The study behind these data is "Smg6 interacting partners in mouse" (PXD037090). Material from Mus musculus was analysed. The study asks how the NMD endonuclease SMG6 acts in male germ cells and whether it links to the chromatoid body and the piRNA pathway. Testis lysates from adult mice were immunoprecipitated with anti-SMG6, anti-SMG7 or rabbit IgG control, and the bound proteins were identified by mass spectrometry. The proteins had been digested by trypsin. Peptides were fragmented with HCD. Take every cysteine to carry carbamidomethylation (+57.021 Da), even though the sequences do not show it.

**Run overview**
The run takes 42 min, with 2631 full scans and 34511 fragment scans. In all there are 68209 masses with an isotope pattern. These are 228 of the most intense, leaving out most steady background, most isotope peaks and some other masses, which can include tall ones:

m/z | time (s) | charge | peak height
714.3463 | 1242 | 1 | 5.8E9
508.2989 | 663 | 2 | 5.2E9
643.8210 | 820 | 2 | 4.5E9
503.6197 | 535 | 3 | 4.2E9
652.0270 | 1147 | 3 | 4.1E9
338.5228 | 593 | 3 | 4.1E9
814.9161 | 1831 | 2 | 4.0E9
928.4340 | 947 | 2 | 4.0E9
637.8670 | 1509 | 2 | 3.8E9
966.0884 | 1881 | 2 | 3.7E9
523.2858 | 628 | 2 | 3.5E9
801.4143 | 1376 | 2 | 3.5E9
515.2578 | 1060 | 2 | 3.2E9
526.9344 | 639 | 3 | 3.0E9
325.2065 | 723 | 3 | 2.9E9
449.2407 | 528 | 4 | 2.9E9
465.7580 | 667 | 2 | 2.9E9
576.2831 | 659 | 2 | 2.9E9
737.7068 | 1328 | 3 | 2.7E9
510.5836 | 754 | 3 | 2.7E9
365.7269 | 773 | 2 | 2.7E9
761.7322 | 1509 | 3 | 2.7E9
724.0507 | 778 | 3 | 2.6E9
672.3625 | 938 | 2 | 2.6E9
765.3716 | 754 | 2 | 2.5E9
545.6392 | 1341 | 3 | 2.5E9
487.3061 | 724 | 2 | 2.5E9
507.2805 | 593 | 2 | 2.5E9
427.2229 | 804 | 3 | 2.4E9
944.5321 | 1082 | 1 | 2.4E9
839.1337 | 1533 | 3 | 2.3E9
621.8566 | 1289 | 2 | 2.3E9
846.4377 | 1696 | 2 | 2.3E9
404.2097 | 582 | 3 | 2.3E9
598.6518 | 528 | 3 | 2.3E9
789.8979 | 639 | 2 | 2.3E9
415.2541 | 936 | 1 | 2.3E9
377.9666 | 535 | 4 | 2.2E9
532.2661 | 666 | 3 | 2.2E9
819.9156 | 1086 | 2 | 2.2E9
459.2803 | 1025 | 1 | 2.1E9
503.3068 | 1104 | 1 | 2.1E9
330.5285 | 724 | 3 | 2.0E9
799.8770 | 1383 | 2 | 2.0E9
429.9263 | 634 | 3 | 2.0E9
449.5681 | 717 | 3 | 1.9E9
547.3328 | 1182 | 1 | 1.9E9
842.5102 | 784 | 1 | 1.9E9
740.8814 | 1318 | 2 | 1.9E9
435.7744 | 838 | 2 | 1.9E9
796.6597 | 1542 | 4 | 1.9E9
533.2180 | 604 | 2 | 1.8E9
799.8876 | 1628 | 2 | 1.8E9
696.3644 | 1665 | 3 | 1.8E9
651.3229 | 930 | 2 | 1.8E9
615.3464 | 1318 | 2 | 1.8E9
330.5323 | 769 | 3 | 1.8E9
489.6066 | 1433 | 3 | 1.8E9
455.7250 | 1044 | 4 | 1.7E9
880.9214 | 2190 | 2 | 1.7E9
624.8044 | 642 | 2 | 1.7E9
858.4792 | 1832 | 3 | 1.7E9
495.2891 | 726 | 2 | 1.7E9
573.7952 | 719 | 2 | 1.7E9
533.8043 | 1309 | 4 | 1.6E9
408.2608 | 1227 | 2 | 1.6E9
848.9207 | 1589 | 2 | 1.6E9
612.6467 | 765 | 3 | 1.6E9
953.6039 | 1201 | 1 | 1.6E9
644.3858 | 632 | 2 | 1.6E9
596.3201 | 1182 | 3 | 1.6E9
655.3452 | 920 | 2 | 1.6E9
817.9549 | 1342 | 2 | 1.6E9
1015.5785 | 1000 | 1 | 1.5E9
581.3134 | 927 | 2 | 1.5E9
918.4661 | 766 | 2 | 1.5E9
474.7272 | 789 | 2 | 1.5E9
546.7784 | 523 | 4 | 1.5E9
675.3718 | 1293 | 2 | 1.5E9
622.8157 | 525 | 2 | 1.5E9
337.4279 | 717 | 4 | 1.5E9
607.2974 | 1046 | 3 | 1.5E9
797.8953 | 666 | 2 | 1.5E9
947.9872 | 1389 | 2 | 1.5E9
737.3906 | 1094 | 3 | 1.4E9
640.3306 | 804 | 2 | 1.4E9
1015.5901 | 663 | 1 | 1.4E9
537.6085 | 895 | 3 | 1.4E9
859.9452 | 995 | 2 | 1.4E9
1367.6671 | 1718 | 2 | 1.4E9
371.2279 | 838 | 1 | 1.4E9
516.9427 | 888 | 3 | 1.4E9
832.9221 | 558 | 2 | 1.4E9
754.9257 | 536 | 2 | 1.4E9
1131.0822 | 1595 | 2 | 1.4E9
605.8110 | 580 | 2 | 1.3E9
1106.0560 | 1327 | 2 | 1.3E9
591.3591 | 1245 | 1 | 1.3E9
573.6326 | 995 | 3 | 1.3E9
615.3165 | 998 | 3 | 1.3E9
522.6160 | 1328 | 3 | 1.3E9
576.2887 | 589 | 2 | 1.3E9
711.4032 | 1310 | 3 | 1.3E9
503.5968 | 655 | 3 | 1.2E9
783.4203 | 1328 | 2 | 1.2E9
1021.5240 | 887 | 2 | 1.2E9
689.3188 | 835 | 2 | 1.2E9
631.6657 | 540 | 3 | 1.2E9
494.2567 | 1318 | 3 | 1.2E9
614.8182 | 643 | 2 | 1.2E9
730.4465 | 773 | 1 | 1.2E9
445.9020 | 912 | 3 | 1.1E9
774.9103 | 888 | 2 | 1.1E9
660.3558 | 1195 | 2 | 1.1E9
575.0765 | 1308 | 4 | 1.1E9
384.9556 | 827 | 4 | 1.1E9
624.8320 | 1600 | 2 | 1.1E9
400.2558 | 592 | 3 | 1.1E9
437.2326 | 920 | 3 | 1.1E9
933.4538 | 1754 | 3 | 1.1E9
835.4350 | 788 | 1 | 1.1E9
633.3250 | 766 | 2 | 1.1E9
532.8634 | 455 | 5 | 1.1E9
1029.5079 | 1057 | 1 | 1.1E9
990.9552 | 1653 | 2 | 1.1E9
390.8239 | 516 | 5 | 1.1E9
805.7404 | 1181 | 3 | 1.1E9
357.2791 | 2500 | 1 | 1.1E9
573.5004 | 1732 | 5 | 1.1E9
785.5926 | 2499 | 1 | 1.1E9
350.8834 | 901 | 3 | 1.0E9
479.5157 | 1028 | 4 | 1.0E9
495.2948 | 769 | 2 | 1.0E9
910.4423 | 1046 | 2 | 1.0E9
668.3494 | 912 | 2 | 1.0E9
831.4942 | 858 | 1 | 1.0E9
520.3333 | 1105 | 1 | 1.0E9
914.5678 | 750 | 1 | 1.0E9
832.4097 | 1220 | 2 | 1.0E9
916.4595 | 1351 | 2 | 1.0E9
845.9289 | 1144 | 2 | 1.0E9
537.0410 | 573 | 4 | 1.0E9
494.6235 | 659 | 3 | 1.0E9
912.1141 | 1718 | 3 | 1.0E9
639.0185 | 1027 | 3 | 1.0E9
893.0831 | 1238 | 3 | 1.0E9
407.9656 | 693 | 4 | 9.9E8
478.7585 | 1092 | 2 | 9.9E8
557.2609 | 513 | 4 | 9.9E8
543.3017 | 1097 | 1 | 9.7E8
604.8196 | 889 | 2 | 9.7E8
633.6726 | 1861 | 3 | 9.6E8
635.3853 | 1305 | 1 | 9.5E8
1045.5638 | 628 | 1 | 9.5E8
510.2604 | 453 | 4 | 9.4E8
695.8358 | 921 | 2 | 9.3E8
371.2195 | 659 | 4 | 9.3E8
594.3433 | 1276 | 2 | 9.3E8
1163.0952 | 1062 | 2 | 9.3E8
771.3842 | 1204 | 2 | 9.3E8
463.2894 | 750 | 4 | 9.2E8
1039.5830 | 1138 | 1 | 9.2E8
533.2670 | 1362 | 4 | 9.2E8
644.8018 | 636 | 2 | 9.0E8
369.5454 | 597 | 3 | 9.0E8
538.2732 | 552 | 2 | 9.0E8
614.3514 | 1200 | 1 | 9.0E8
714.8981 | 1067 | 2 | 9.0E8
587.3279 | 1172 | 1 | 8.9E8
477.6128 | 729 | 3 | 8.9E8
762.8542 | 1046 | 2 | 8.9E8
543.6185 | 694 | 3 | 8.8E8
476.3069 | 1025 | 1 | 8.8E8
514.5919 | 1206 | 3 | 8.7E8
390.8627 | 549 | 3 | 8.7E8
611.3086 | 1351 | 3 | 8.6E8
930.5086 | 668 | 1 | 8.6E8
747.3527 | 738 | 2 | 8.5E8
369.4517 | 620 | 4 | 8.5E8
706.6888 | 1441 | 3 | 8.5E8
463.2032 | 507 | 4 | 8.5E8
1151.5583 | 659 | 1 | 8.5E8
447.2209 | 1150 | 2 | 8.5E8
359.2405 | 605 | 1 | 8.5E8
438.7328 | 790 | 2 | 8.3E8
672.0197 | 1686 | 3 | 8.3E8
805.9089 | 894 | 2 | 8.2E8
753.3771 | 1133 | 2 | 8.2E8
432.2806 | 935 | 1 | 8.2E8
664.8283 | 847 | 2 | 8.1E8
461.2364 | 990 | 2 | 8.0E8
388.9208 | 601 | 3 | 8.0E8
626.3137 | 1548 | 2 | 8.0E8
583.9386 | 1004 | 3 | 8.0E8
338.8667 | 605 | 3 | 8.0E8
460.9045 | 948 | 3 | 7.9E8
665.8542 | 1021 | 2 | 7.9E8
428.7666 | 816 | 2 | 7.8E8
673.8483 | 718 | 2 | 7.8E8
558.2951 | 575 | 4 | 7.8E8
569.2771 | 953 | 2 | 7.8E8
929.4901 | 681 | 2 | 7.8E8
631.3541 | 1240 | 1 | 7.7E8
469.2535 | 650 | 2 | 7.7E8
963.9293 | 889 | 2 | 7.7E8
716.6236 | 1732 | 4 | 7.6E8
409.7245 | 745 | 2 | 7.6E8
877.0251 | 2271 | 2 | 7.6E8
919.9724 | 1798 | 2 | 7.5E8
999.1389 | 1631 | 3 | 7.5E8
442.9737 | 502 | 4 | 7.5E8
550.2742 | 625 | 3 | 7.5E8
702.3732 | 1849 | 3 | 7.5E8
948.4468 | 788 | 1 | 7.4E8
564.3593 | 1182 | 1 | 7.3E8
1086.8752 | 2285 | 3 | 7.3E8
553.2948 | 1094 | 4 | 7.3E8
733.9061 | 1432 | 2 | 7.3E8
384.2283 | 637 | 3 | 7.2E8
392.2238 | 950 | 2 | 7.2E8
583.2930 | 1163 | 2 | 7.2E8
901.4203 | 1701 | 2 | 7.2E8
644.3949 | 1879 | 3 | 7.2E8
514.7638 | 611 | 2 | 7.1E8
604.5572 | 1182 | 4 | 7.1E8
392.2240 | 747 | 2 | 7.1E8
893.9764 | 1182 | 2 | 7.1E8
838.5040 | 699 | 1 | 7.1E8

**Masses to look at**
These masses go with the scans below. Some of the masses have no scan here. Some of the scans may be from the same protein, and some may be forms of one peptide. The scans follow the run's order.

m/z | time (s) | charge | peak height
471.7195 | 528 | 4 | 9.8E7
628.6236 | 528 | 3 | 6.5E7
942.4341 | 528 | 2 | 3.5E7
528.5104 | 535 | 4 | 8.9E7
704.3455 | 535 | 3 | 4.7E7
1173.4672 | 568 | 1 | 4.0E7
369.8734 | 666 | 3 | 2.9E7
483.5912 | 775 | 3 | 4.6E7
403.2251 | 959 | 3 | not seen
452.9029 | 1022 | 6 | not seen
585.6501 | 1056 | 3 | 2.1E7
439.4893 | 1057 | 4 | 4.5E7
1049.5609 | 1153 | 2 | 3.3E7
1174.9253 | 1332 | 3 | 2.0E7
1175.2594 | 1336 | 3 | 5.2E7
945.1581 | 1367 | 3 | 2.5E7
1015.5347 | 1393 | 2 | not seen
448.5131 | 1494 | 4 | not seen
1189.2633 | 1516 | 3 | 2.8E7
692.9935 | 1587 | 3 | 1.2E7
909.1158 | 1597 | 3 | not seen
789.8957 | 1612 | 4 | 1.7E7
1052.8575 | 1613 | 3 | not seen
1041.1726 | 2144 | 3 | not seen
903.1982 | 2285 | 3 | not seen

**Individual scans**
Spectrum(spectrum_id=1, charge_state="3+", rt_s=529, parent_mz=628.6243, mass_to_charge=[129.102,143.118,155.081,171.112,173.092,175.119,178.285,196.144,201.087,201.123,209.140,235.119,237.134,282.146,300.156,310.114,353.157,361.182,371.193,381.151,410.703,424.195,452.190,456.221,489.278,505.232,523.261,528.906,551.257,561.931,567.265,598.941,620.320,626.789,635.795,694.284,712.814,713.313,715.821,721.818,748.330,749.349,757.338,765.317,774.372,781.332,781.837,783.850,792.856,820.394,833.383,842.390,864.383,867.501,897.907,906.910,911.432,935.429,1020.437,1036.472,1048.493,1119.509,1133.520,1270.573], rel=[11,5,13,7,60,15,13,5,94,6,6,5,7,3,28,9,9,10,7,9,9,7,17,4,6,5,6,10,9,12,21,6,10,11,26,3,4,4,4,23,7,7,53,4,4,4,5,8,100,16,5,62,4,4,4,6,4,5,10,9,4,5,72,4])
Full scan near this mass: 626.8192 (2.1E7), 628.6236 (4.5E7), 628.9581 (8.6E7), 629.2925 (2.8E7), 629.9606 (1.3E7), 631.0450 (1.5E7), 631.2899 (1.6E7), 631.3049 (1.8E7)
Possible peptides:
1. AEVAAGDHPTDAEMKGER - secure
From: Peptidyl-prolyl cis-trans isomerase FKBP4 (Fkbp4, P30416)
Peak labels:
m/z 143.118: internal VA-CO
m/z 171.112: internal VA
m/z 173.092: a2
m/z 175.119: y1
m/z 201.087: b2
m/z 235.119: internal HP
m/z 282.146: b3-H2O
m/z 300.156: b3
m/z 310.114: internal GDH
m/z 361.182: y3
m/z 371.193: b4
m/z 381.151: internal AGDH
m/z 410.703: y7^2
m/z 489.278: y4
m/z 528.906: y15^3
m/z 561.931: y16^3
m/z 567.265: y10^2
m/z 620.320: y5
m/z 626.789: y11-H2O^2
m/z 635.795: y11^2
m/z 712.814: y13-H2O^2
m/z 713.313: y13-NH3^2
m/z 721.818: y13^2
m/z 748.330: y14-H2O^2
m/z 757.338: y14^2
m/z 783.850: y15-H2O^2
m/z 792.856: y15^2
m/z 820.394: y7
m/z 833.383: y16-H2O^2
m/z 842.390: y16^2
m/z 897.907: y17-H2O^2
m/z 906.910: y17^2
m/z 935.429: y8
m/z 1036.472: y9
m/z 1133.520: y10
m/z 1270.573: y11

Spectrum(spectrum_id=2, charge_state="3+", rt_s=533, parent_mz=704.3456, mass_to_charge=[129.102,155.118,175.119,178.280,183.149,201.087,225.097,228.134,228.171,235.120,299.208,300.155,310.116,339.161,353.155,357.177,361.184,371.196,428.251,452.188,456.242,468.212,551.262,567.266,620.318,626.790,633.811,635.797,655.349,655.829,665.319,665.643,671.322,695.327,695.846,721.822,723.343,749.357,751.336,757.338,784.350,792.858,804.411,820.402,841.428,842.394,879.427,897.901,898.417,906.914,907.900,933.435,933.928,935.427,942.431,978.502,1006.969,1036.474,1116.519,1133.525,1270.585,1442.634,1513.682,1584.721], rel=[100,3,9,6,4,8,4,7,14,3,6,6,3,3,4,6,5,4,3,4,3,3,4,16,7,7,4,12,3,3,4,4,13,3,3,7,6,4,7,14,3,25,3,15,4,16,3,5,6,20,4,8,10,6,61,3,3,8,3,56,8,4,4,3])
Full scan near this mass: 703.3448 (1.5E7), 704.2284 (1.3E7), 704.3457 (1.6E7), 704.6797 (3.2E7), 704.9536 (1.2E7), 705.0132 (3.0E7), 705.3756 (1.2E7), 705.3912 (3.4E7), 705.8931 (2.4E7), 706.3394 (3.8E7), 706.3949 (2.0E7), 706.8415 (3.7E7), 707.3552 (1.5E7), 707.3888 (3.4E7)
Against scan 1, this peptide measures about 227.16 Da heavier. The peaks in common include scan 1's y10^2, y11, y11^2, y13^2, y14^2, y15^2, y16^2 and y17^2. Shifted by that mass: that scan's b2 to 428.251 (b4 here).
Possible peptides:
1. VKAEVAAGDHPTDAEMKGER - secure
From: Peptidyl-prolyl cis-trans isomerase FKBP4 (Fkbp4, P30416)
Peak labels:
m/z 175.119: y1
m/z 201.087: internal AE
m/z 228.171: b2
m/z 235.120: internal HP
m/z 299.208: b3
m/z 300.155: internal AEV
m/z 310.116: internal GDH
m/z 361.184: y3
m/z 371.196: internal AEVA
m/z 428.251: b4
m/z 468.212: y8^2
m/z 567.266: y10^2
m/z 620.318: y5
m/z 626.790: y11-H2O^2
m/z 635.797: y11^2
m/z 671.322: y19^3
m/z 721.822: y13^2
m/z 749.357: y6
m/z 757.338: y14^2
m/z 784.350: y15-NH3^2
m/z 792.858: y15^2
m/z 820.402: y7
m/z 842.394: y16^2
m/z 897.901: y17-H2O^2
m/z 906.914: y17^2
m/z 933.435: y18-H2O^2
m/z 933.928: y18-NH3^2
m/z 935.427: y8
m/z 942.431: y18^2
m/z 978.502: b10
m/z 1036.474: y9
m/z 1133.525: y10
m/z 1270.585: y11
m/z 1442.634: y13
m/z 1513.682: y14
m/z 1584.721: y15

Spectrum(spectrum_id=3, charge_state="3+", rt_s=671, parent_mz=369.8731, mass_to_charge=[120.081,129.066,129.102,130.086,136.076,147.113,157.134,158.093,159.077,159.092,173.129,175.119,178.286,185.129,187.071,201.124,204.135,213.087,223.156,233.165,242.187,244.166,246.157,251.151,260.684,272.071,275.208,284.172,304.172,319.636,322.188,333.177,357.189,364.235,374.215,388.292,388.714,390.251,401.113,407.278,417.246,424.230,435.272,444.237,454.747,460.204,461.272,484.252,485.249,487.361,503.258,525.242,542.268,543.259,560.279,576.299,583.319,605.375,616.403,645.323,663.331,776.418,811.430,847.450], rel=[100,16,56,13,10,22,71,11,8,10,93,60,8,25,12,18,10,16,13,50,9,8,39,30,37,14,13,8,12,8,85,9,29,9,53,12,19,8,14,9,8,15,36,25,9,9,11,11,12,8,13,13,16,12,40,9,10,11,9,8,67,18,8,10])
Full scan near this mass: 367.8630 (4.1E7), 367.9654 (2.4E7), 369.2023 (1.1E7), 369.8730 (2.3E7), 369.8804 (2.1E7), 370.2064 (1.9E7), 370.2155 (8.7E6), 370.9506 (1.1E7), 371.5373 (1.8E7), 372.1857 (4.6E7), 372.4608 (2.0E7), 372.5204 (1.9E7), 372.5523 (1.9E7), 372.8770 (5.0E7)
Possible peptides:
1. FIALSDKEGK - secure
From: NAD-dependent protein deacetylase sirtuin-1 (Sirt1, Q923E4)
Peak labels:
m/z 120.081: F immonium
m/z 129.102: y1-H2O
m/z 130.086: y1-NH3
m/z 147.113: y1
m/z 204.135: y2
m/z 233.165: a2
m/z 333.177: y3
m/z 388.714: y7^2
m/z 424.230: y8^2
m/z 460.204: internal SDKE
m/z 461.272: y4
m/z 576.299: y5
m/z 645.323: y6-H2O
m/z 663.331: y6
m/z 776.418: y7
m/z 847.450: y8
Looks chimeric with: AIHIIGEQAR (3+), giving y1 175.119, b2 185.129, y2 246.157, b3 322.188, y3 374.215, b4 435.272, y4 503.258, y5 560.279, b6 605.375

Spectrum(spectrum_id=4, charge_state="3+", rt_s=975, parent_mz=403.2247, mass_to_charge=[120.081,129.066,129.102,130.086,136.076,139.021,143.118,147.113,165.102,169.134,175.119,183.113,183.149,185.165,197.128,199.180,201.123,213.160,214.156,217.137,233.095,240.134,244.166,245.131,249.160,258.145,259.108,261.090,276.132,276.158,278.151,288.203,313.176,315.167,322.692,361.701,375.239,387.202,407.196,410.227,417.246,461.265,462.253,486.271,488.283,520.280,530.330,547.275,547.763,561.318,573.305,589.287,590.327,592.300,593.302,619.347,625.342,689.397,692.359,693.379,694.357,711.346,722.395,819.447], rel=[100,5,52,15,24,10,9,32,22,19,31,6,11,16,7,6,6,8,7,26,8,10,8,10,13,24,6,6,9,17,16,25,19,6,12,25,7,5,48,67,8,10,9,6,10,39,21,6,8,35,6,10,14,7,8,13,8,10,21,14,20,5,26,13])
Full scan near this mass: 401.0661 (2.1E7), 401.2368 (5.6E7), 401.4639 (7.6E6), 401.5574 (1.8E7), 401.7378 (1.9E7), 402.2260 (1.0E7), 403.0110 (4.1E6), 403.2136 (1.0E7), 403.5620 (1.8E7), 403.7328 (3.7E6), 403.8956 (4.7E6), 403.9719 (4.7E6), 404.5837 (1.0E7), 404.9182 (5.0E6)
Possible peptides:
1. FQIPPHAELR - secure
From: Peptidyl-prolyl cis-trans isomerase FKBP4 (Fkbp4, P30416)
Peak labels:
m/z 120.081: F immonium
m/z 175.119: y1
m/z 259.108: b2-NH3
m/z 276.132: b2
m/z 288.203: y2
m/z 313.176: y5^2
m/z 361.701: y6^2
m/z 410.227: y7^2
m/z 417.246: y3
m/z 486.271: b4
m/z 488.283: y4
m/z 625.342: y5
m/z 722.395: y6
m/z 819.447: y7
Looks chimeric with: FKVSQVIMEK (3+), giving y1 147.113, b3 375.239, y3 407.196, y4 520.280, b5 590.327, y5 619.347, b6 689.397

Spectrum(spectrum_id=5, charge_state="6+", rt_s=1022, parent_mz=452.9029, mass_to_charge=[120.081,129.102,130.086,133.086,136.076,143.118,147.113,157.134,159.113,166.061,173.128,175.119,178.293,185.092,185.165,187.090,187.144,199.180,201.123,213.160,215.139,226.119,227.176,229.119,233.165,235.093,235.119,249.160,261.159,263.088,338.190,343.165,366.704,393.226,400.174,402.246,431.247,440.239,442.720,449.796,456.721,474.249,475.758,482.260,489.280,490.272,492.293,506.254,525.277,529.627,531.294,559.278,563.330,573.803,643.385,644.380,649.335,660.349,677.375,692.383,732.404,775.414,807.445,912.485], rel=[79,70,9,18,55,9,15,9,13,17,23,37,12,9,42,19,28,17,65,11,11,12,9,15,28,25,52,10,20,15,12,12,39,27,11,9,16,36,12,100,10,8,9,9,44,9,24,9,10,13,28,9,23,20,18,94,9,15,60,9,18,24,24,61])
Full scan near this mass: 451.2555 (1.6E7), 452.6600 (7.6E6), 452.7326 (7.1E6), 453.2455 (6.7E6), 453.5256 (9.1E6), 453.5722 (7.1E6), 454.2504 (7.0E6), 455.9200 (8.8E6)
Possible peptides:
1. MEKGEHSIVYLKPSYAFGSVGKER - probable
From: Peptidyl-prolyl cis-trans isomerase FKBP4 (Fkbp4, P30416)
Peak labels:
m/z 120.081: F immonium
m/z 136.076: Y immonium
m/z 175.119: y1
m/z 338.190: y6^2
m/z 366.704: y7^2
m/z 400.174: b7^2
m/z 440.239: y8^2
m/z 456.721: b8^2
m/z 475.758: y9^2
m/z 489.280: y4
m/z 506.254: b9^2
m/z 649.335: y12^2
m/z 732.404: y7
m/z 775.414: y21^3

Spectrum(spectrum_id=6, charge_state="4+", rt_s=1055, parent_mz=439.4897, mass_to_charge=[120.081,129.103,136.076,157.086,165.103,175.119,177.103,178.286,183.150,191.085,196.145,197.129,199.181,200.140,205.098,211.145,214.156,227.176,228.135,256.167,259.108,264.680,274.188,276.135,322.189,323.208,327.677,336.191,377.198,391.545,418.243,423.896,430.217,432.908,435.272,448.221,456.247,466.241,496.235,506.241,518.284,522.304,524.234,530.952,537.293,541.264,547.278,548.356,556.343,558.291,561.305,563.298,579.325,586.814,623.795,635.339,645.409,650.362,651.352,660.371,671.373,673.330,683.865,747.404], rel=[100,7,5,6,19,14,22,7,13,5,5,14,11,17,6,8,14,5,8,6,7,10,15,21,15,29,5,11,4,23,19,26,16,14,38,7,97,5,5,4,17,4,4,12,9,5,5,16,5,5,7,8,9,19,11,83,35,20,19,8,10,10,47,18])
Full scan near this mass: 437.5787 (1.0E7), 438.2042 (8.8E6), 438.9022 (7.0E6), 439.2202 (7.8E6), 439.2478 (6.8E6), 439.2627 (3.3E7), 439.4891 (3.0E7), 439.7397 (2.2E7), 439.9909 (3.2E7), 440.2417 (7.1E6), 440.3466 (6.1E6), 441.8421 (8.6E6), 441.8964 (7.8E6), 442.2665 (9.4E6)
Against scan 4, the neutral mass is about 547.28 Da heavier. Recurring here: that scan's b2 and y1. Moved by the same mass, divided by the ion's charge: scan 4's y5^2 to 586.814 (y9^2 here), y6^2 to 635.339 (y10^2 here), y7^2 to 683.865 (y11^2 here).
Possible peptides:
1. FQIPPHAELRYEVR - secure
From: Peptidyl-prolyl cis-trans isomerase FKBP4 (Fkbp4, P30416)
Peak labels:
m/z 120.081: F immonium
m/z 136.076: Y immonium
m/z 175.119: y1
m/z 183.150: internal IP-CO
m/z 211.145: internal IP
m/z 259.108: b2-NH3
m/z 274.188: y2
m/z 276.135: b2
m/z 391.545: y9^3
m/z 418.243: y6^2
m/z 423.896: y10^3
m/z 456.247: y11^3
m/z 518.284: y8^2
m/z 586.814: y9^2
m/z 635.339: y10^2
m/z 683.865: y11^2

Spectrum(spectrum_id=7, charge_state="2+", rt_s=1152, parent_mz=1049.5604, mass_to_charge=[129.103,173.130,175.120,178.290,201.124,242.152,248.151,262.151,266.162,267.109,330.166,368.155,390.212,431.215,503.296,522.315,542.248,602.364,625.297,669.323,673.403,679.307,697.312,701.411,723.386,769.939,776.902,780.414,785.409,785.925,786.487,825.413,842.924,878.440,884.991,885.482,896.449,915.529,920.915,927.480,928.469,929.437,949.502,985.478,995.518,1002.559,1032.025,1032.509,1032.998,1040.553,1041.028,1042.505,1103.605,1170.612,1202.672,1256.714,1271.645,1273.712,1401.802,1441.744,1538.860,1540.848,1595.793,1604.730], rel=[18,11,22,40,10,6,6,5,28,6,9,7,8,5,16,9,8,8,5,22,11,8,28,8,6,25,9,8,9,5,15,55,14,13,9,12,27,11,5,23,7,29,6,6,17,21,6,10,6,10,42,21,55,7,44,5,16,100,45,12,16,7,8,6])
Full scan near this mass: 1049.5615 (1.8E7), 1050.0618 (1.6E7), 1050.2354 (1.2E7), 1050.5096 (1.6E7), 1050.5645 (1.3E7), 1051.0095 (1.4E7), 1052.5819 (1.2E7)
Possible peptides:
1. SLETEHKAVTSEIAVLQSR - secure
From: Dolichyl-diphosphooligosaccharide--protein glycosyltransferase subunit 1 (Rpn1, Q91YQ5)
Peak labels:
m/z 173.130: a2
m/z 175.120: y1
m/z 201.124: b2
m/z 242.152: internal LQ
m/z 262.151: y2
m/z 266.162: internal HK
m/z 267.109: internal EH
m/z 330.166: b3
m/z 368.155: internal TEH
m/z 390.212: y3
m/z 431.215: b4
m/z 503.296: y4
m/z 542.248: b5-H2O
m/z 602.364: y5
m/z 669.323: a6
m/z 673.403: y6
m/z 679.307: b6-H2O
m/z 697.312: b6
m/z 701.411: y13^2
m/z 769.939: y14^2
m/z 786.487: y7
m/z 825.413: b7
m/z 878.440: b8-H2O
m/z 884.991: y16^2
m/z 896.449: b8
m/z 915.529: y8
m/z 949.502: y17^2
m/z 995.518: b9
m/z 1002.559: y9
m/z 1040.553: prec-H2O^2
m/z 1103.605: y10
m/z 1202.672: y11
m/z 1273.712: y12
m/z 1401.802: y13
m/z 1538.860: y14
Looks chimeric with: EGLDDQGLTKDFGNSPLHR (2+), giving y4 522.315, y7 780.414, y8 927.480, y9 1042.505, y10 1170.612, y11 1271.645

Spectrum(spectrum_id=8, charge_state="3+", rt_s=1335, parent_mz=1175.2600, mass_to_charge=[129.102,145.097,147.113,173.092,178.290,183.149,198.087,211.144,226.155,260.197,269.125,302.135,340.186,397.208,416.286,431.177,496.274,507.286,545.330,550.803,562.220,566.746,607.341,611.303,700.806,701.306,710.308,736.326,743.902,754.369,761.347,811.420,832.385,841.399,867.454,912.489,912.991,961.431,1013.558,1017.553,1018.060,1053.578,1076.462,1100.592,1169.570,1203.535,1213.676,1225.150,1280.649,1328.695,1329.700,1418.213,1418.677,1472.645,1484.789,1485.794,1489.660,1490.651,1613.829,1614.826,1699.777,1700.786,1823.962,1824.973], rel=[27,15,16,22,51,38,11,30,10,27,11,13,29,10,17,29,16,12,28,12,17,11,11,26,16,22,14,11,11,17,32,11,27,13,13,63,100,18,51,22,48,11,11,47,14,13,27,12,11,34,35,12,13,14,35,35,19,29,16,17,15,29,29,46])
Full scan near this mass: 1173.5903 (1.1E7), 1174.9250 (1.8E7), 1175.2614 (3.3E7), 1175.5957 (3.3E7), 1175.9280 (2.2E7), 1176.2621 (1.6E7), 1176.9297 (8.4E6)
Possible peptides:
1. TAEEMKAAENGAQSAPLPLEGVDISPKQDEGVLK as its M+1 isotope - uncertain
2. TAEEMKAAENGAQ(+0.98)SAPLPLEGVDISPKQDEGVLK - outside chance
3. TAEEMKAAEN(+0.98)GAQSAPLPLEGVDISPKQDEGVLK - outside chance
From: Peptidyl-prolyl cis-trans isomerase FKBP4 (Fkbp4, P30416)
Peak labels, taking the likeliest candidate:
m/z 129.102: y1-H2O
m/z 145.097: a2
m/z 147.113: y1
m/z 173.092: b2
m/z 183.149: internal PL-CO
m/z 211.144: internal PL
m/z 226.155: internal PK
m/z 260.197: y2
m/z 302.135: b3
m/z 340.186: internal PLE
m/z 397.208: internal PLEG
m/z 416.286: y4
m/z 431.177: b4
m/z 496.274: internal PLEGV
m/z 507.286: y9^2
m/z 545.330: y5
m/z 550.803: y10^2
m/z 562.220: b5
m/z 566.746: b11^2
m/z 607.341: y11^2
m/z 611.303: internal PLEGVD
m/z 700.806: b14-H2O^2
m/z 701.306: b14-NH3^2
m/z 736.326: b15-H2O^2
m/z 761.347: b7
m/z 832.385: b8
m/z 841.399: b17-H2O^2
m/z 912.489: y17^2
m/z 912.991: y17^2+i
m/z 961.431: b9
m/z 1013.558: y9
m/z 1017.553: y19^2
m/z 1018.060: y19^2+i
m/z 1100.592: y10
m/z 1203.535: b12
m/z 1213.676: y11
m/z 1328.695: y12
m/z 1329.700: y12+i
m/z 1472.645: b15-NH3
m/z 1484.789: y14
m/z 1485.794: y14+i
m/z 1489.660: b15
m/z 1490.651: b15+i
m/z 1613.829: y15
m/z 1614.826: y15+i
m/z 1699.777: b17
m/z 1700.786: b17+i
m/z 1823.962: y17
m/z 1824.973: y17+i

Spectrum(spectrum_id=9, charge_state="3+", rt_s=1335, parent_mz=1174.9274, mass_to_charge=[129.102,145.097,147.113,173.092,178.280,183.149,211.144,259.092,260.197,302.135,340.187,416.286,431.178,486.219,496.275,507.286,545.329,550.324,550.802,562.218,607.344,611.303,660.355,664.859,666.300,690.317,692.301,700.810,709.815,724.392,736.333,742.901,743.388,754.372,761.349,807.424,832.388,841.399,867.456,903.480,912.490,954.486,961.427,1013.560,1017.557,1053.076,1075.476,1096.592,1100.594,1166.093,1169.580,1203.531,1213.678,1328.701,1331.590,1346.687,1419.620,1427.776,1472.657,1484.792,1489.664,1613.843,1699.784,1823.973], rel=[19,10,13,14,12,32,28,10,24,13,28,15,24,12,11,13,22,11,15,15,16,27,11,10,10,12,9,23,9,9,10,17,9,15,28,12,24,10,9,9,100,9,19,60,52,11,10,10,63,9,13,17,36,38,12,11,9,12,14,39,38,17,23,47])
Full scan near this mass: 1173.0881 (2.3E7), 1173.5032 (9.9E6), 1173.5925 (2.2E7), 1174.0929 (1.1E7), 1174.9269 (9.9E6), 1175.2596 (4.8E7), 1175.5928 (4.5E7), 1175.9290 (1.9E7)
Possible peptides:
1. TAEEMKAAENGAQSAPLPLEGVDISPKQDEGVLK - secure
From: Peptidyl-prolyl cis-trans isomerase FKBP4 (Fkbp4, P30416)
Peak labels:
m/z 129.102: y1-H2O
m/z 145.097: a2
m/z 147.113: y1
m/z 173.092: b2
m/z 183.149: internal PL-CO
m/z 211.144: internal PL
m/z 259.092: internal EE
m/z 260.197: y2
m/z 302.135: b3
m/z 340.187: internal PLE
m/z 416.286: y4
m/z 431.178: b4
m/z 496.275: internal PLEGV
m/z 507.286: y9^2
m/z 545.329: y5
m/z 550.324: internal PLPLE
m/z 550.802: y10^2
m/z 562.218: b5
m/z 607.344: y11^2
m/z 611.303: internal PLEGVD
m/z 660.355: y6
m/z 664.859: y12^2
m/z 666.300: b13^2
m/z 690.317: b6
m/z 700.810: b14-H2O^2
m/z 709.815: b14^2
m/z 736.333: b15-H2O^2
m/z 742.901: y14^2
m/z 761.349: b7
m/z 807.424: y15^2
m/z 832.388: b8
m/z 841.399: b17-H2O^2
m/z 903.480: y17-H2O^2
m/z 912.490: y17^2
m/z 961.427: b9
m/z 1013.560: y9
m/z 1017.557: y19^2
m/z 1053.076: y20^2
m/z 1075.476: b10
m/z 1096.592: y21^2
m/z 1100.594: y10
m/z 1203.531: b12
m/z 1213.678: y11
m/z 1328.701: y12
m/z 1331.590: b13
m/z 1427.776: y13
m/z 1484.792: y14
m/z 1489.664: b15
m/z 1613.843: y15
m/z 1699.784: b17
m/z 1823.973: y17

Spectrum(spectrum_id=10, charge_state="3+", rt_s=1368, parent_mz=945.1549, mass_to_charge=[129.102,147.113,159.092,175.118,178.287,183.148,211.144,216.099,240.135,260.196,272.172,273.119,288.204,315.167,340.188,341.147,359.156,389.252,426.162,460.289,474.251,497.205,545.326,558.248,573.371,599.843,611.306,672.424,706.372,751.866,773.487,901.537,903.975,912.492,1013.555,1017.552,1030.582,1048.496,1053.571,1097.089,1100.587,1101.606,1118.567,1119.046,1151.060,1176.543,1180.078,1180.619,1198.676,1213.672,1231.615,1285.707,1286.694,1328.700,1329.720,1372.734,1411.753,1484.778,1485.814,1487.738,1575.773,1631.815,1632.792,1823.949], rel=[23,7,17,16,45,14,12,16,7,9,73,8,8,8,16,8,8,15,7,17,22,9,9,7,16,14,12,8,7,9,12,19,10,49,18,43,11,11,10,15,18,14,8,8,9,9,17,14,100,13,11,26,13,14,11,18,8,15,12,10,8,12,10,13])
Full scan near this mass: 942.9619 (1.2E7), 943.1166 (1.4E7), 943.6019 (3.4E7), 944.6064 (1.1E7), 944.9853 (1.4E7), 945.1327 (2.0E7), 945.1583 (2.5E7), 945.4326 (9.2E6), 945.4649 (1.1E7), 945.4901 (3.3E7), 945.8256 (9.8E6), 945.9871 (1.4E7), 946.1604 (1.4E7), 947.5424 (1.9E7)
Compared with scan 9, the neutral mass is about 689.32 Da lighter. The peaks in common include scan 9's y9, y10, y11, y12, y14, y17, y17^2 and y19^2.
Possible peptides:
1. AAENGAQSAPLPLEGVDISPKQDEGVLK - probable
From: Peptidyl-prolyl cis-trans isomerase FKBP4 (Fkbp4, P30416)
Peak labels:
m/z 129.102: y1-H2O
m/z 147.113: y1
m/z 260.196: y2
m/z 340.188: internal PLE
m/z 426.162: b5-NH3
m/z 545.326: y5
m/z 903.975: y17-NH3^2
m/z 912.492: y17^2
m/z 1013.555: y9
m/z 1017.552: y19^2
m/z 1100.587: y10
m/z 1213.672: y11
m/z 1328.700: y12
m/z 1484.778: y14
m/z 1487.738: b16-H2O
m/z 1823.949: y17
Looks chimeric with: ASVGSDSSPAEQTVLATLR (2+), giving y1 175.118, y4 460.289, y5 573.371, y7 773.487, y8 901.537, y9 1030.582, y11 1198.676, y12 1285.707, y13 1372.734, y16 1631.815

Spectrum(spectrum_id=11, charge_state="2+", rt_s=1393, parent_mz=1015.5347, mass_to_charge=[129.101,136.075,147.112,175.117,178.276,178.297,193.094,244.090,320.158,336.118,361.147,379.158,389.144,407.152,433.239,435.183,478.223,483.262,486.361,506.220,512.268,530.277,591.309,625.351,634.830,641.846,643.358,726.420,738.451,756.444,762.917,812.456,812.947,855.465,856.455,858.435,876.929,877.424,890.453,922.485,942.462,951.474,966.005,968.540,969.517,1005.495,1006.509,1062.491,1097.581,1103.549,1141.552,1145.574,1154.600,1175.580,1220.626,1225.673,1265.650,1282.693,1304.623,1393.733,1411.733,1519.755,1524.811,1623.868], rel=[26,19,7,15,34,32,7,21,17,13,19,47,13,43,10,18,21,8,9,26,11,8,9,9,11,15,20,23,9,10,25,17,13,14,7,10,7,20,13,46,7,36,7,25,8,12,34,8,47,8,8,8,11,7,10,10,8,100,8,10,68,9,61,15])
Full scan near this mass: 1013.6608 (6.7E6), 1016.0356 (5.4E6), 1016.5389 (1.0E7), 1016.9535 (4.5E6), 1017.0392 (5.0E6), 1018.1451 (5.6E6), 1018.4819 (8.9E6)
Possible peptides:
1. ADGYVLEGKELEFYLRK - secure
From: Small ribosomal subunit protein eS8 (Rps8, P62242)
Peak labels:
m/z 129.101: y1-H2O
m/z 136.075: Y immonium
m/z 147.112: y1
m/z 244.090: b3
m/z 320.158: internal GYV
m/z 336.118: internal DGY
m/z 379.158: a4
m/z 389.144: b4-H2O
m/z 407.152: b4
m/z 433.239: internal GYVL
m/z 435.183: internal DGYV
m/z 478.223: a5
m/z 506.220: b5
m/z 641.846: y10^2
m/z 726.420: y5
m/z 762.917: y12^2
m/z 812.456: y13^2
m/z 855.465: y6
m/z 922.485: y15^2
m/z 942.462: b16^2
m/z 968.540: y7
m/z 1006.509: prec-H2O^2
m/z 1062.491: b10
m/z 1097.581: y8
m/z 1175.580: b11
m/z 1225.673: y9
m/z 1265.650: y10-NH3
m/z 1282.693: y10
m/z 1304.623: b12
m/z 1393.733: y11-H2O
m/z 1411.733: y11
m/z 1524.811: y12
m/z 1623.868: y13

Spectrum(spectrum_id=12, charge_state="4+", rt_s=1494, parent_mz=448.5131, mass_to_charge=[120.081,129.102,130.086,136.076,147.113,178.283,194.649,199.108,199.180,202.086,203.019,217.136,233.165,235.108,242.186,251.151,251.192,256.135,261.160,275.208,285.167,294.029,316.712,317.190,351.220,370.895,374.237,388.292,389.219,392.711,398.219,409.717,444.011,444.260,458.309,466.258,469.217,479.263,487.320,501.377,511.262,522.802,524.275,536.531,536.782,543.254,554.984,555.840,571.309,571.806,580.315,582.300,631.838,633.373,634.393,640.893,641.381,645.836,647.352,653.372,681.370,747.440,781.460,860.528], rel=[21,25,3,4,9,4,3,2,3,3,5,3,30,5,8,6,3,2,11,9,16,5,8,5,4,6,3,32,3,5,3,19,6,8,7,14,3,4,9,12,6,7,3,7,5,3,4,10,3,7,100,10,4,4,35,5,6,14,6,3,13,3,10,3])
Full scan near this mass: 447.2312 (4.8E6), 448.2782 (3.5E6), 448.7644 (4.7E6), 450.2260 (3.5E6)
Possible peptides:
1. RQPEAVHLLDMILKK - secure
From: MKIAA0225 protein (Nup205, Q6ZQG1)
Peak labels:
m/z 129.102: y1-H2O
m/z 130.086: y1-NH3
m/z 147.113: y1
m/z 194.649: y3^2
m/z 242.186: internal LK
m/z 251.151: internal HL
m/z 251.192: y4^2
m/z 256.135: b4^2
m/z 275.208: y2
m/z 285.167: b2
m/z 316.712: y5^2
m/z 370.895: y9^3
m/z 388.292: y3
m/z 409.717: b7^2
m/z 444.011: prec-H2O^4
m/z 444.260: prec-NH3^4
m/z 466.258: b8^2
m/z 479.263: internal HLLD
m/z 501.377: y4
m/z 511.262: b4
m/z 522.802: b9^2
m/z 555.840: y9^2
m/z 571.309: b10-H2O^2
m/z 571.806: b10-NH3^2
m/z 580.315: b10^2
m/z 582.300: b5
m/z 640.893: y11^2
m/z 645.836: b11^2
m/z 647.352: internal PEAVHL
m/z 653.372: a6
m/z 681.370: b6
m/z 747.440: y6
m/z 860.528: y7

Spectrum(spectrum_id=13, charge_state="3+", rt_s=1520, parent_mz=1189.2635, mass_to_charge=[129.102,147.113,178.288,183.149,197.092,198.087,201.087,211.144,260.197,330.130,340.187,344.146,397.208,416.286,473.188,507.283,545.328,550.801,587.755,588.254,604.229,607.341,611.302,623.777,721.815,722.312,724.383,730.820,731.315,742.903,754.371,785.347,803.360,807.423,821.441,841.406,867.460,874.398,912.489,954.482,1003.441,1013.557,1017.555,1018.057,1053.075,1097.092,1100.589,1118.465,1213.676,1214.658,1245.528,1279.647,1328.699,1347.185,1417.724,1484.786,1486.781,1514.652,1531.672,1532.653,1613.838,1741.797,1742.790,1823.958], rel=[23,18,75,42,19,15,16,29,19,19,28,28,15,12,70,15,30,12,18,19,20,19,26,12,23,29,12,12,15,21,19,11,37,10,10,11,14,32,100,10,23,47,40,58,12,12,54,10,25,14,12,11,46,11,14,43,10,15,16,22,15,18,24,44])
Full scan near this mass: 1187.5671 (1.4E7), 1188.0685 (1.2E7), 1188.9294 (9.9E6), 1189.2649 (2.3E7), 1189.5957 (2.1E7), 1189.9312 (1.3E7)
Possible peptides: no confident match

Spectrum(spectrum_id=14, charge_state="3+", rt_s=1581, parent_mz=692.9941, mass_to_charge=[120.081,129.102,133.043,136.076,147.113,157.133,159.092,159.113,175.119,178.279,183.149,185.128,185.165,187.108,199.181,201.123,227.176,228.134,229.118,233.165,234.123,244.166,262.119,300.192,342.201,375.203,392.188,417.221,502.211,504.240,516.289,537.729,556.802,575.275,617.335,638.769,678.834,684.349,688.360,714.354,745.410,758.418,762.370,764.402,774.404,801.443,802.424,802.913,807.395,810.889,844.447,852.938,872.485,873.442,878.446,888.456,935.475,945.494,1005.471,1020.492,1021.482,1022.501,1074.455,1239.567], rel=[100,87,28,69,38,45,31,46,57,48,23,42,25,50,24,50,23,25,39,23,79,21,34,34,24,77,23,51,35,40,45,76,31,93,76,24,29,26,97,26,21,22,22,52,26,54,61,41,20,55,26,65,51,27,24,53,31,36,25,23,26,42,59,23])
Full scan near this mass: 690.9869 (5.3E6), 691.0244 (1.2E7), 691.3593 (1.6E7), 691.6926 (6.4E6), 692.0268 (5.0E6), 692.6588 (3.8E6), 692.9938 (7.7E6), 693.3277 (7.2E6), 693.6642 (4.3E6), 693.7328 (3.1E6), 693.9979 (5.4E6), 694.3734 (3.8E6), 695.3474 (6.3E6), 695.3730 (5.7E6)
Possible peptides:
1. (+42.01)-MDNSGKQAEAMALLAEAER - secure
From: Alpha-soluble NSF attachment protein (Napa, Q9DB05)
Peak labels:
m/z 175.119: y1
m/z 375.203: y3
m/z 502.211: b9^2
m/z 504.240: y4
m/z 537.729: b10^2
m/z 575.275: y5
m/z 638.769: b12^2
m/z 688.360: y6
m/z 801.443: y7
m/z 872.485: y8
m/z 1074.455: b10
Looks chimeric with: NFLYDIAGCSGNFTVQNR (3+), giving b2 262.119, y3 417.221, y4 516.289, y5 617.335, y6 764.402, y7 878.446, y8 935.475, y9 1022.501

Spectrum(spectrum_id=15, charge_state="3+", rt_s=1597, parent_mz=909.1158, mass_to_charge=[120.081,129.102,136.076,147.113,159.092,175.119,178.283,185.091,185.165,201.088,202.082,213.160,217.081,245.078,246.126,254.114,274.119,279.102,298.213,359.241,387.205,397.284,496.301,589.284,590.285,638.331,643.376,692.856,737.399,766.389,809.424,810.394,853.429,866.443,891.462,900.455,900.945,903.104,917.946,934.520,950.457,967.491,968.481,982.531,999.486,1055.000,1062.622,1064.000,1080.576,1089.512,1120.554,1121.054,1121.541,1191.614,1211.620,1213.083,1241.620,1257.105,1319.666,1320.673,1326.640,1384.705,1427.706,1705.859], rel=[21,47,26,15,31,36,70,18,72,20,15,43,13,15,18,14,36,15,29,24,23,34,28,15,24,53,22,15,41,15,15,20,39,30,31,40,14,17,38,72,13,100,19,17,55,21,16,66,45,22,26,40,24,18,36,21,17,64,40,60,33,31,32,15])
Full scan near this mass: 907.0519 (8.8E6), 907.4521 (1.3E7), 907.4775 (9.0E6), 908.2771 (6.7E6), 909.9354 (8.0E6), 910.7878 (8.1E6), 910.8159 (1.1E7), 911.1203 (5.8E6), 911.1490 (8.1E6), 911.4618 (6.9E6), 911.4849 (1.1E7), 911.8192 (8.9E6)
Possible peptides:
1. IVSWLEYESSFSGEEMQKVHALR - secure
From: Peptidyl-prolyl cis-trans isomerase FKBP4 (Fkbp4, P30416)
Peak labels:
m/z 120.081: F immonium
m/z 136.076: Y immonium
m/z 159.092: W immonium
m/z 175.119: y1
m/z 185.165: a2
m/z 213.160: b2
m/z 359.241: y3
m/z 387.205: internal SWL
m/z 496.301: y4
m/z 692.856: y12^2
m/z 766.389: y13^2
m/z 853.429: y15^2
m/z 891.462: b7
m/z 903.104: prec-H2O^3
m/z 917.946: y16^2
m/z 999.486: y17^2
m/z 1055.000: y18-H2O^2
m/z 1064.000: y18^2
m/z 1089.512: b9-H2O
m/z 1120.554: y19^2
m/z 1121.054: y19^2+i
m/z 1257.105: y21^2
m/z 1384.705: y12
m/z 1705.859: y15
Looks chimeric with: STTTTDMITEVGTAFSR (2+), giving y6 638.331, y7 737.399, y8 866.443, y9 967.491, y10 1080.576, y11 1211.620, y12 1326.640

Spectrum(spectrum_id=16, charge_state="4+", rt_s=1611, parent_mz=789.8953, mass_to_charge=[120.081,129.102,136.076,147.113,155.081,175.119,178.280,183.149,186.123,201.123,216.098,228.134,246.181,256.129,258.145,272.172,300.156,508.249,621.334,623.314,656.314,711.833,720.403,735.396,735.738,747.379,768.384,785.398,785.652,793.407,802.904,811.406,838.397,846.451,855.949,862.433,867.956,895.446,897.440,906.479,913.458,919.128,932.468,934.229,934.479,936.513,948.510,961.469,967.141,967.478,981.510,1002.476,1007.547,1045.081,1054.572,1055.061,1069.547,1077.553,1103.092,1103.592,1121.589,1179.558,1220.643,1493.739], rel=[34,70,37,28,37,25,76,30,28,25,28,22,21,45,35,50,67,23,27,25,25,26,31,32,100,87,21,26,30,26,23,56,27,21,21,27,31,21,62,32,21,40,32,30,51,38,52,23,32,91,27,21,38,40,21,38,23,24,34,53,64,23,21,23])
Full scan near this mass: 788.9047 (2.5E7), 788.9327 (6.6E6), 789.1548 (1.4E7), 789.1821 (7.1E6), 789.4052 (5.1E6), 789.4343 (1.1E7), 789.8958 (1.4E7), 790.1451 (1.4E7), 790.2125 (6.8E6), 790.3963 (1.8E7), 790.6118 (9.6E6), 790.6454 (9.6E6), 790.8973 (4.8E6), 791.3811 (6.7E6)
Possible peptides:
1. SGLSQVNQHDIDQLQSDAVNAFGESLQKK - probable
From: MKIAA0225 protein (Nup205, Q6ZQG1)
Peak labels:
m/z 120.081: F immonium
m/z 129.102: y1-H2O
m/z 147.113: y1
m/z 258.145: b3
m/z 711.833: b13^2
m/z 747.379: y14^2
m/z 768.384: b14^2
m/z 785.398: prec-H2O^4
m/z 785.652: prec-NH3^4
m/z 802.904: y15-NH3^2
m/z 811.406: y15^2
m/z 862.433: y23^3
m/z 867.956: y16^2
m/z 895.446: y24^3
m/z 936.513: y8
m/z 967.141: y26^3
m/z 967.478: y26^3+i
m/z 1007.547: y9
m/z 1103.592: y10-H2O
m/z 1121.589: y10
m/z 1179.558: b11
m/z 1220.643: y11
m/z 1493.739: y14
Looks chimeric with: HEQILVLDPPSDLKFKGPFTDVVTTNLK (4+), giving b4 508.249, b5 621.334, b6 720.403, b8 948.510

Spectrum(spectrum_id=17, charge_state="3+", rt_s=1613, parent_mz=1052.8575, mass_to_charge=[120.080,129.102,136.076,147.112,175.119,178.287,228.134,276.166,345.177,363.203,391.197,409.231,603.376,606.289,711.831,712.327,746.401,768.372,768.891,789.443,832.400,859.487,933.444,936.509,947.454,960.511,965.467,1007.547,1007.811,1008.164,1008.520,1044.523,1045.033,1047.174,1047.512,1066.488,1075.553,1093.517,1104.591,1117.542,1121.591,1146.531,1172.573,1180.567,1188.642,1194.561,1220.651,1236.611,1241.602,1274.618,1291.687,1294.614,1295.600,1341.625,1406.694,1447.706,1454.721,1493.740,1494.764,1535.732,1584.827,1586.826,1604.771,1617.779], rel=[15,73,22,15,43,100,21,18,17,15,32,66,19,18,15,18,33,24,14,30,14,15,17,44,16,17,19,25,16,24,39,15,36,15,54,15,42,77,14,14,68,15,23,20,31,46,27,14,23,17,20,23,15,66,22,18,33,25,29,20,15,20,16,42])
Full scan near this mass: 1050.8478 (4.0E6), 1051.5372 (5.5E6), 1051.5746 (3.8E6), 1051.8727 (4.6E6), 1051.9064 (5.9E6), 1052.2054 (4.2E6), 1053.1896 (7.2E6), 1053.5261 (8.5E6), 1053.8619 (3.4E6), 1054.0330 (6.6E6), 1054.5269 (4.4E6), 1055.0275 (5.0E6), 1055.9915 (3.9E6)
The same neutral mass as scan 16, in a different charge state and at about the same time. Recurring here: scan 16's b13^2, b14^2, y1, y8, y9, y10, y11 and y14.
Possible peptides:
1. SGLSQVNQHDIDQLQSDAVNAFGESLQKK - secure
From: MKIAA0225 protein (Nup205, Q6ZQG1)
Peak labels:
m/z 120.080: F immonium
m/z 129.102: y1-H2O
m/z 147.112: y1
m/z 345.177: b4
m/z 603.376: y5
m/z 711.831: b13^2
m/z 712.327: b13^2+i
m/z 768.372: b14^2
m/z 789.443: y7
m/z 832.400: b15^2
m/z 933.444: b17^2
m/z 936.509: y8
m/z 1007.547: y9
m/z 1047.174: prec-NH3^3
m/z 1047.512: prec-NH3^3+i
m/z 1066.488: b10
m/z 1121.591: y10
m/z 1220.651: y11
m/z 1291.687: y12
m/z 1294.614: b12
m/z 1406.694: y25^2
m/z 1493.740: y14
m/z 1535.732: b14
m/z 1604.771: y15-NH3

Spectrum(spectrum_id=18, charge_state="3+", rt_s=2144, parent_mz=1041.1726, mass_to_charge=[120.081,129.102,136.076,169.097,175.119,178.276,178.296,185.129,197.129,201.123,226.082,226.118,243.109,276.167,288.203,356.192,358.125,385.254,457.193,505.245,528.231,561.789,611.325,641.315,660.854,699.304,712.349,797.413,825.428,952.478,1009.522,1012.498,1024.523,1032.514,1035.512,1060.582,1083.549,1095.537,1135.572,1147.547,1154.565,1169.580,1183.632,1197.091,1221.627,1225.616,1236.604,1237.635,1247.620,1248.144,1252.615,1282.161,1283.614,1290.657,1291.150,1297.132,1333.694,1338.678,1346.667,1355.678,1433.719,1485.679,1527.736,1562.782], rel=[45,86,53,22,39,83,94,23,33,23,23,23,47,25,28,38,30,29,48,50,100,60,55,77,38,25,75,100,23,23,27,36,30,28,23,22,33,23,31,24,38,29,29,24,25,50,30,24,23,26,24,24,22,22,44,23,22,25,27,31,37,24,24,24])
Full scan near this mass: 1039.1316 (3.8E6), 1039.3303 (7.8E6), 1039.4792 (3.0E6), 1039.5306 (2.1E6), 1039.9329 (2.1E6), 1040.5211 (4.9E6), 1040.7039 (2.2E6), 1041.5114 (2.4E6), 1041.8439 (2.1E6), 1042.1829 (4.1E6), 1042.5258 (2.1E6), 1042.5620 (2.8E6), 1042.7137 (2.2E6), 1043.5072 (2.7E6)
Possible peptides:
1. (+42.01)-ADEVALALQAAGSPSAAAAMEAASQPADEPLR - secure
From: NAD-dependent protein deacetylase sirtuin-1 (Sirt1, Q923E4)
Peak labels:
m/z 175.119: y1
m/z 288.203: y2
m/z 358.125: b3
m/z 385.254: y3
m/z 457.193: b4
m/z 528.231: b5
m/z 611.325: y5-H2O
m/z 641.315: b6
m/z 712.349: b7
m/z 797.413: y7
m/z 825.428: b8
m/z 1012.498: y9
m/z 1024.523: b10
m/z 1035.512: prec-NH3^3
m/z 1083.549: y10
m/z 1135.572: b12-NH3
m/z 1154.565: y11
m/z 1197.091: y25-NH3^2
m/z 1221.627: b13-H2O
m/z 1283.614: y12
m/z 1485.679: y14

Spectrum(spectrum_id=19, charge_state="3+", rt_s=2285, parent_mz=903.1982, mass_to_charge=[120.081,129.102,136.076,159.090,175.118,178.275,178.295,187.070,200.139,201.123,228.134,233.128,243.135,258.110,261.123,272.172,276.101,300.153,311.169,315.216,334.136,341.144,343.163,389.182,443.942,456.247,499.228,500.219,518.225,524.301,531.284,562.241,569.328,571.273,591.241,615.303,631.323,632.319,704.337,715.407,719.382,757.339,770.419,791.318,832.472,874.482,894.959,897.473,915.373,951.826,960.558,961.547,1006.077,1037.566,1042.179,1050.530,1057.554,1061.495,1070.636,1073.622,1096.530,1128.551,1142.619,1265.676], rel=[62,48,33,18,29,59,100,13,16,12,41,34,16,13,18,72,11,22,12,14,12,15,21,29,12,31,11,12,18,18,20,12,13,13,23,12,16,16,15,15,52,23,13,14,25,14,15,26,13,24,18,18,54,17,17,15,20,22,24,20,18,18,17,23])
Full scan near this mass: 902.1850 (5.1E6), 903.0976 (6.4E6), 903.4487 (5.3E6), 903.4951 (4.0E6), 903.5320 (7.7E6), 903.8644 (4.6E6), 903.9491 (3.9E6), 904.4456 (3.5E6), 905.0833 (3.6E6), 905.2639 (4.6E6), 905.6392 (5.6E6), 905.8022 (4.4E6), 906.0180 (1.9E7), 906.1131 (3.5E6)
Possible peptides:
1. NLDLLKPLEVLGSEILKLPFNSVR - probable
From: Ubiquitin carboxyl-terminal hydrolase 26 (Usp26, Q99MX1)
Peak labels:
m/z 120.081: F immonium
m/z 175.118: y1
m/z 200.139: a2
m/z 228.134: b2
m/z 343.163: b3
m/z 456.247: b4
m/z 569.328: b5
m/z 719.382: y6
m/z 832.472: y7
m/z 960.558: y8
m/z 1006.077: y18^2

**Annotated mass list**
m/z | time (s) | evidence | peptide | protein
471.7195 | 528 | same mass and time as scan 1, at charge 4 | AEVAAGDHPTDAEMKGER | Fkbp4
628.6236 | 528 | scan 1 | AEVAAGDHPTDAEMKGER | Fkbp4
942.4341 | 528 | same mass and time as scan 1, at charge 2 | AEVAAGDHPTDAEMKGER | Fkbp4
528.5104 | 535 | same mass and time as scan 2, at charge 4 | VKAEVAAGDHPTDAEMKGER | Fkbp4
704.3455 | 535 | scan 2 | VKAEVAAGDHPTDAEMKGER | Fkbp4
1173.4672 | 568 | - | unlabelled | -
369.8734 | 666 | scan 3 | FIALSDKEGK | Sirt1
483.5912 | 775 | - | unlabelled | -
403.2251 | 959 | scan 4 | FQIPPHAELR | Fkbp4
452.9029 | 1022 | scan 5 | MEKGEHSIVYLKPSYAFGSVGKER | Fkbp4
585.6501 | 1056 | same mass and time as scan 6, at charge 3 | FQIPPHAELRYEVR | Fkbp4
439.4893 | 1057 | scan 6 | FQIPPHAELRYEVR | Fkbp4
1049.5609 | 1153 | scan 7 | SLETEHKAVTSEIAVLQSR | Rpn1
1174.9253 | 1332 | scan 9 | TAEEMKAAENGAQSAPLPLEGVDISPKQDEGVLK | Fkbp4
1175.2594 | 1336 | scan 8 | TAEEMKAAENGAQSAPLPLEGVDISPKQDEGVLK as its M+1 isotope (modification uncertain) | Fkbp4
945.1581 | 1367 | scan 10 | AAENGAQSAPLPLEGVDISPKQDEGVLK | Fkbp4
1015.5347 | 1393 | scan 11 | ADGYVLEGKELEFYLRK | Rps8
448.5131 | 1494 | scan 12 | RQPEAVHLLDMILKK | Nup205
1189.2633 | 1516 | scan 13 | unlabelled | -
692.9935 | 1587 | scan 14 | (+42.01)-MDNSGKQAEAMALLAEAER | Napa
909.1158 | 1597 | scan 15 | IVSWLEYESSFSGEEMQKVHALR | Fkbp4
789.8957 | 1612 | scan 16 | SGLSQVNQHDIDQLQSDAVNAFGESLQKK | Nup205
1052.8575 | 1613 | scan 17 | SGLSQVNQHDIDQLQSDAVNAFGESLQKK | Nup205
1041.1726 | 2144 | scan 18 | (+42.01)-ADEVALALQAAGSPSAAAAMEAASQPADEPLR | Sirt1
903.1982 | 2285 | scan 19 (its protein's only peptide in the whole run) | NLDLLKPLEVLGSEILKLPFNSVR | Usp26 (rests on one peptide)

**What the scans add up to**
- Scans 1, 2, 4, 5, 6, 8, 9, 10 and 15: 8 peptides of Peptidyl-prolyl cis-trans isomerase FKBP4 (Fkbp4, P30416). These scans cover residues 2-35, 211-248, 296-318 and 425-444 of its 458 residues.
- Scans 3 and 18: 2 peptides of NAD-dependent protein deacetylase sirtuin-1 (Sirt1, Q923E4). These scans cover residues 2-33 and 321-330 of its 737 residues.
- Scans 12, 16 and 17: 2 peptides of MKIAA0225 protein (Nup205, Q6ZQG1). These scans cover residues 90-104 and 2005-2033 of its 2067 residues.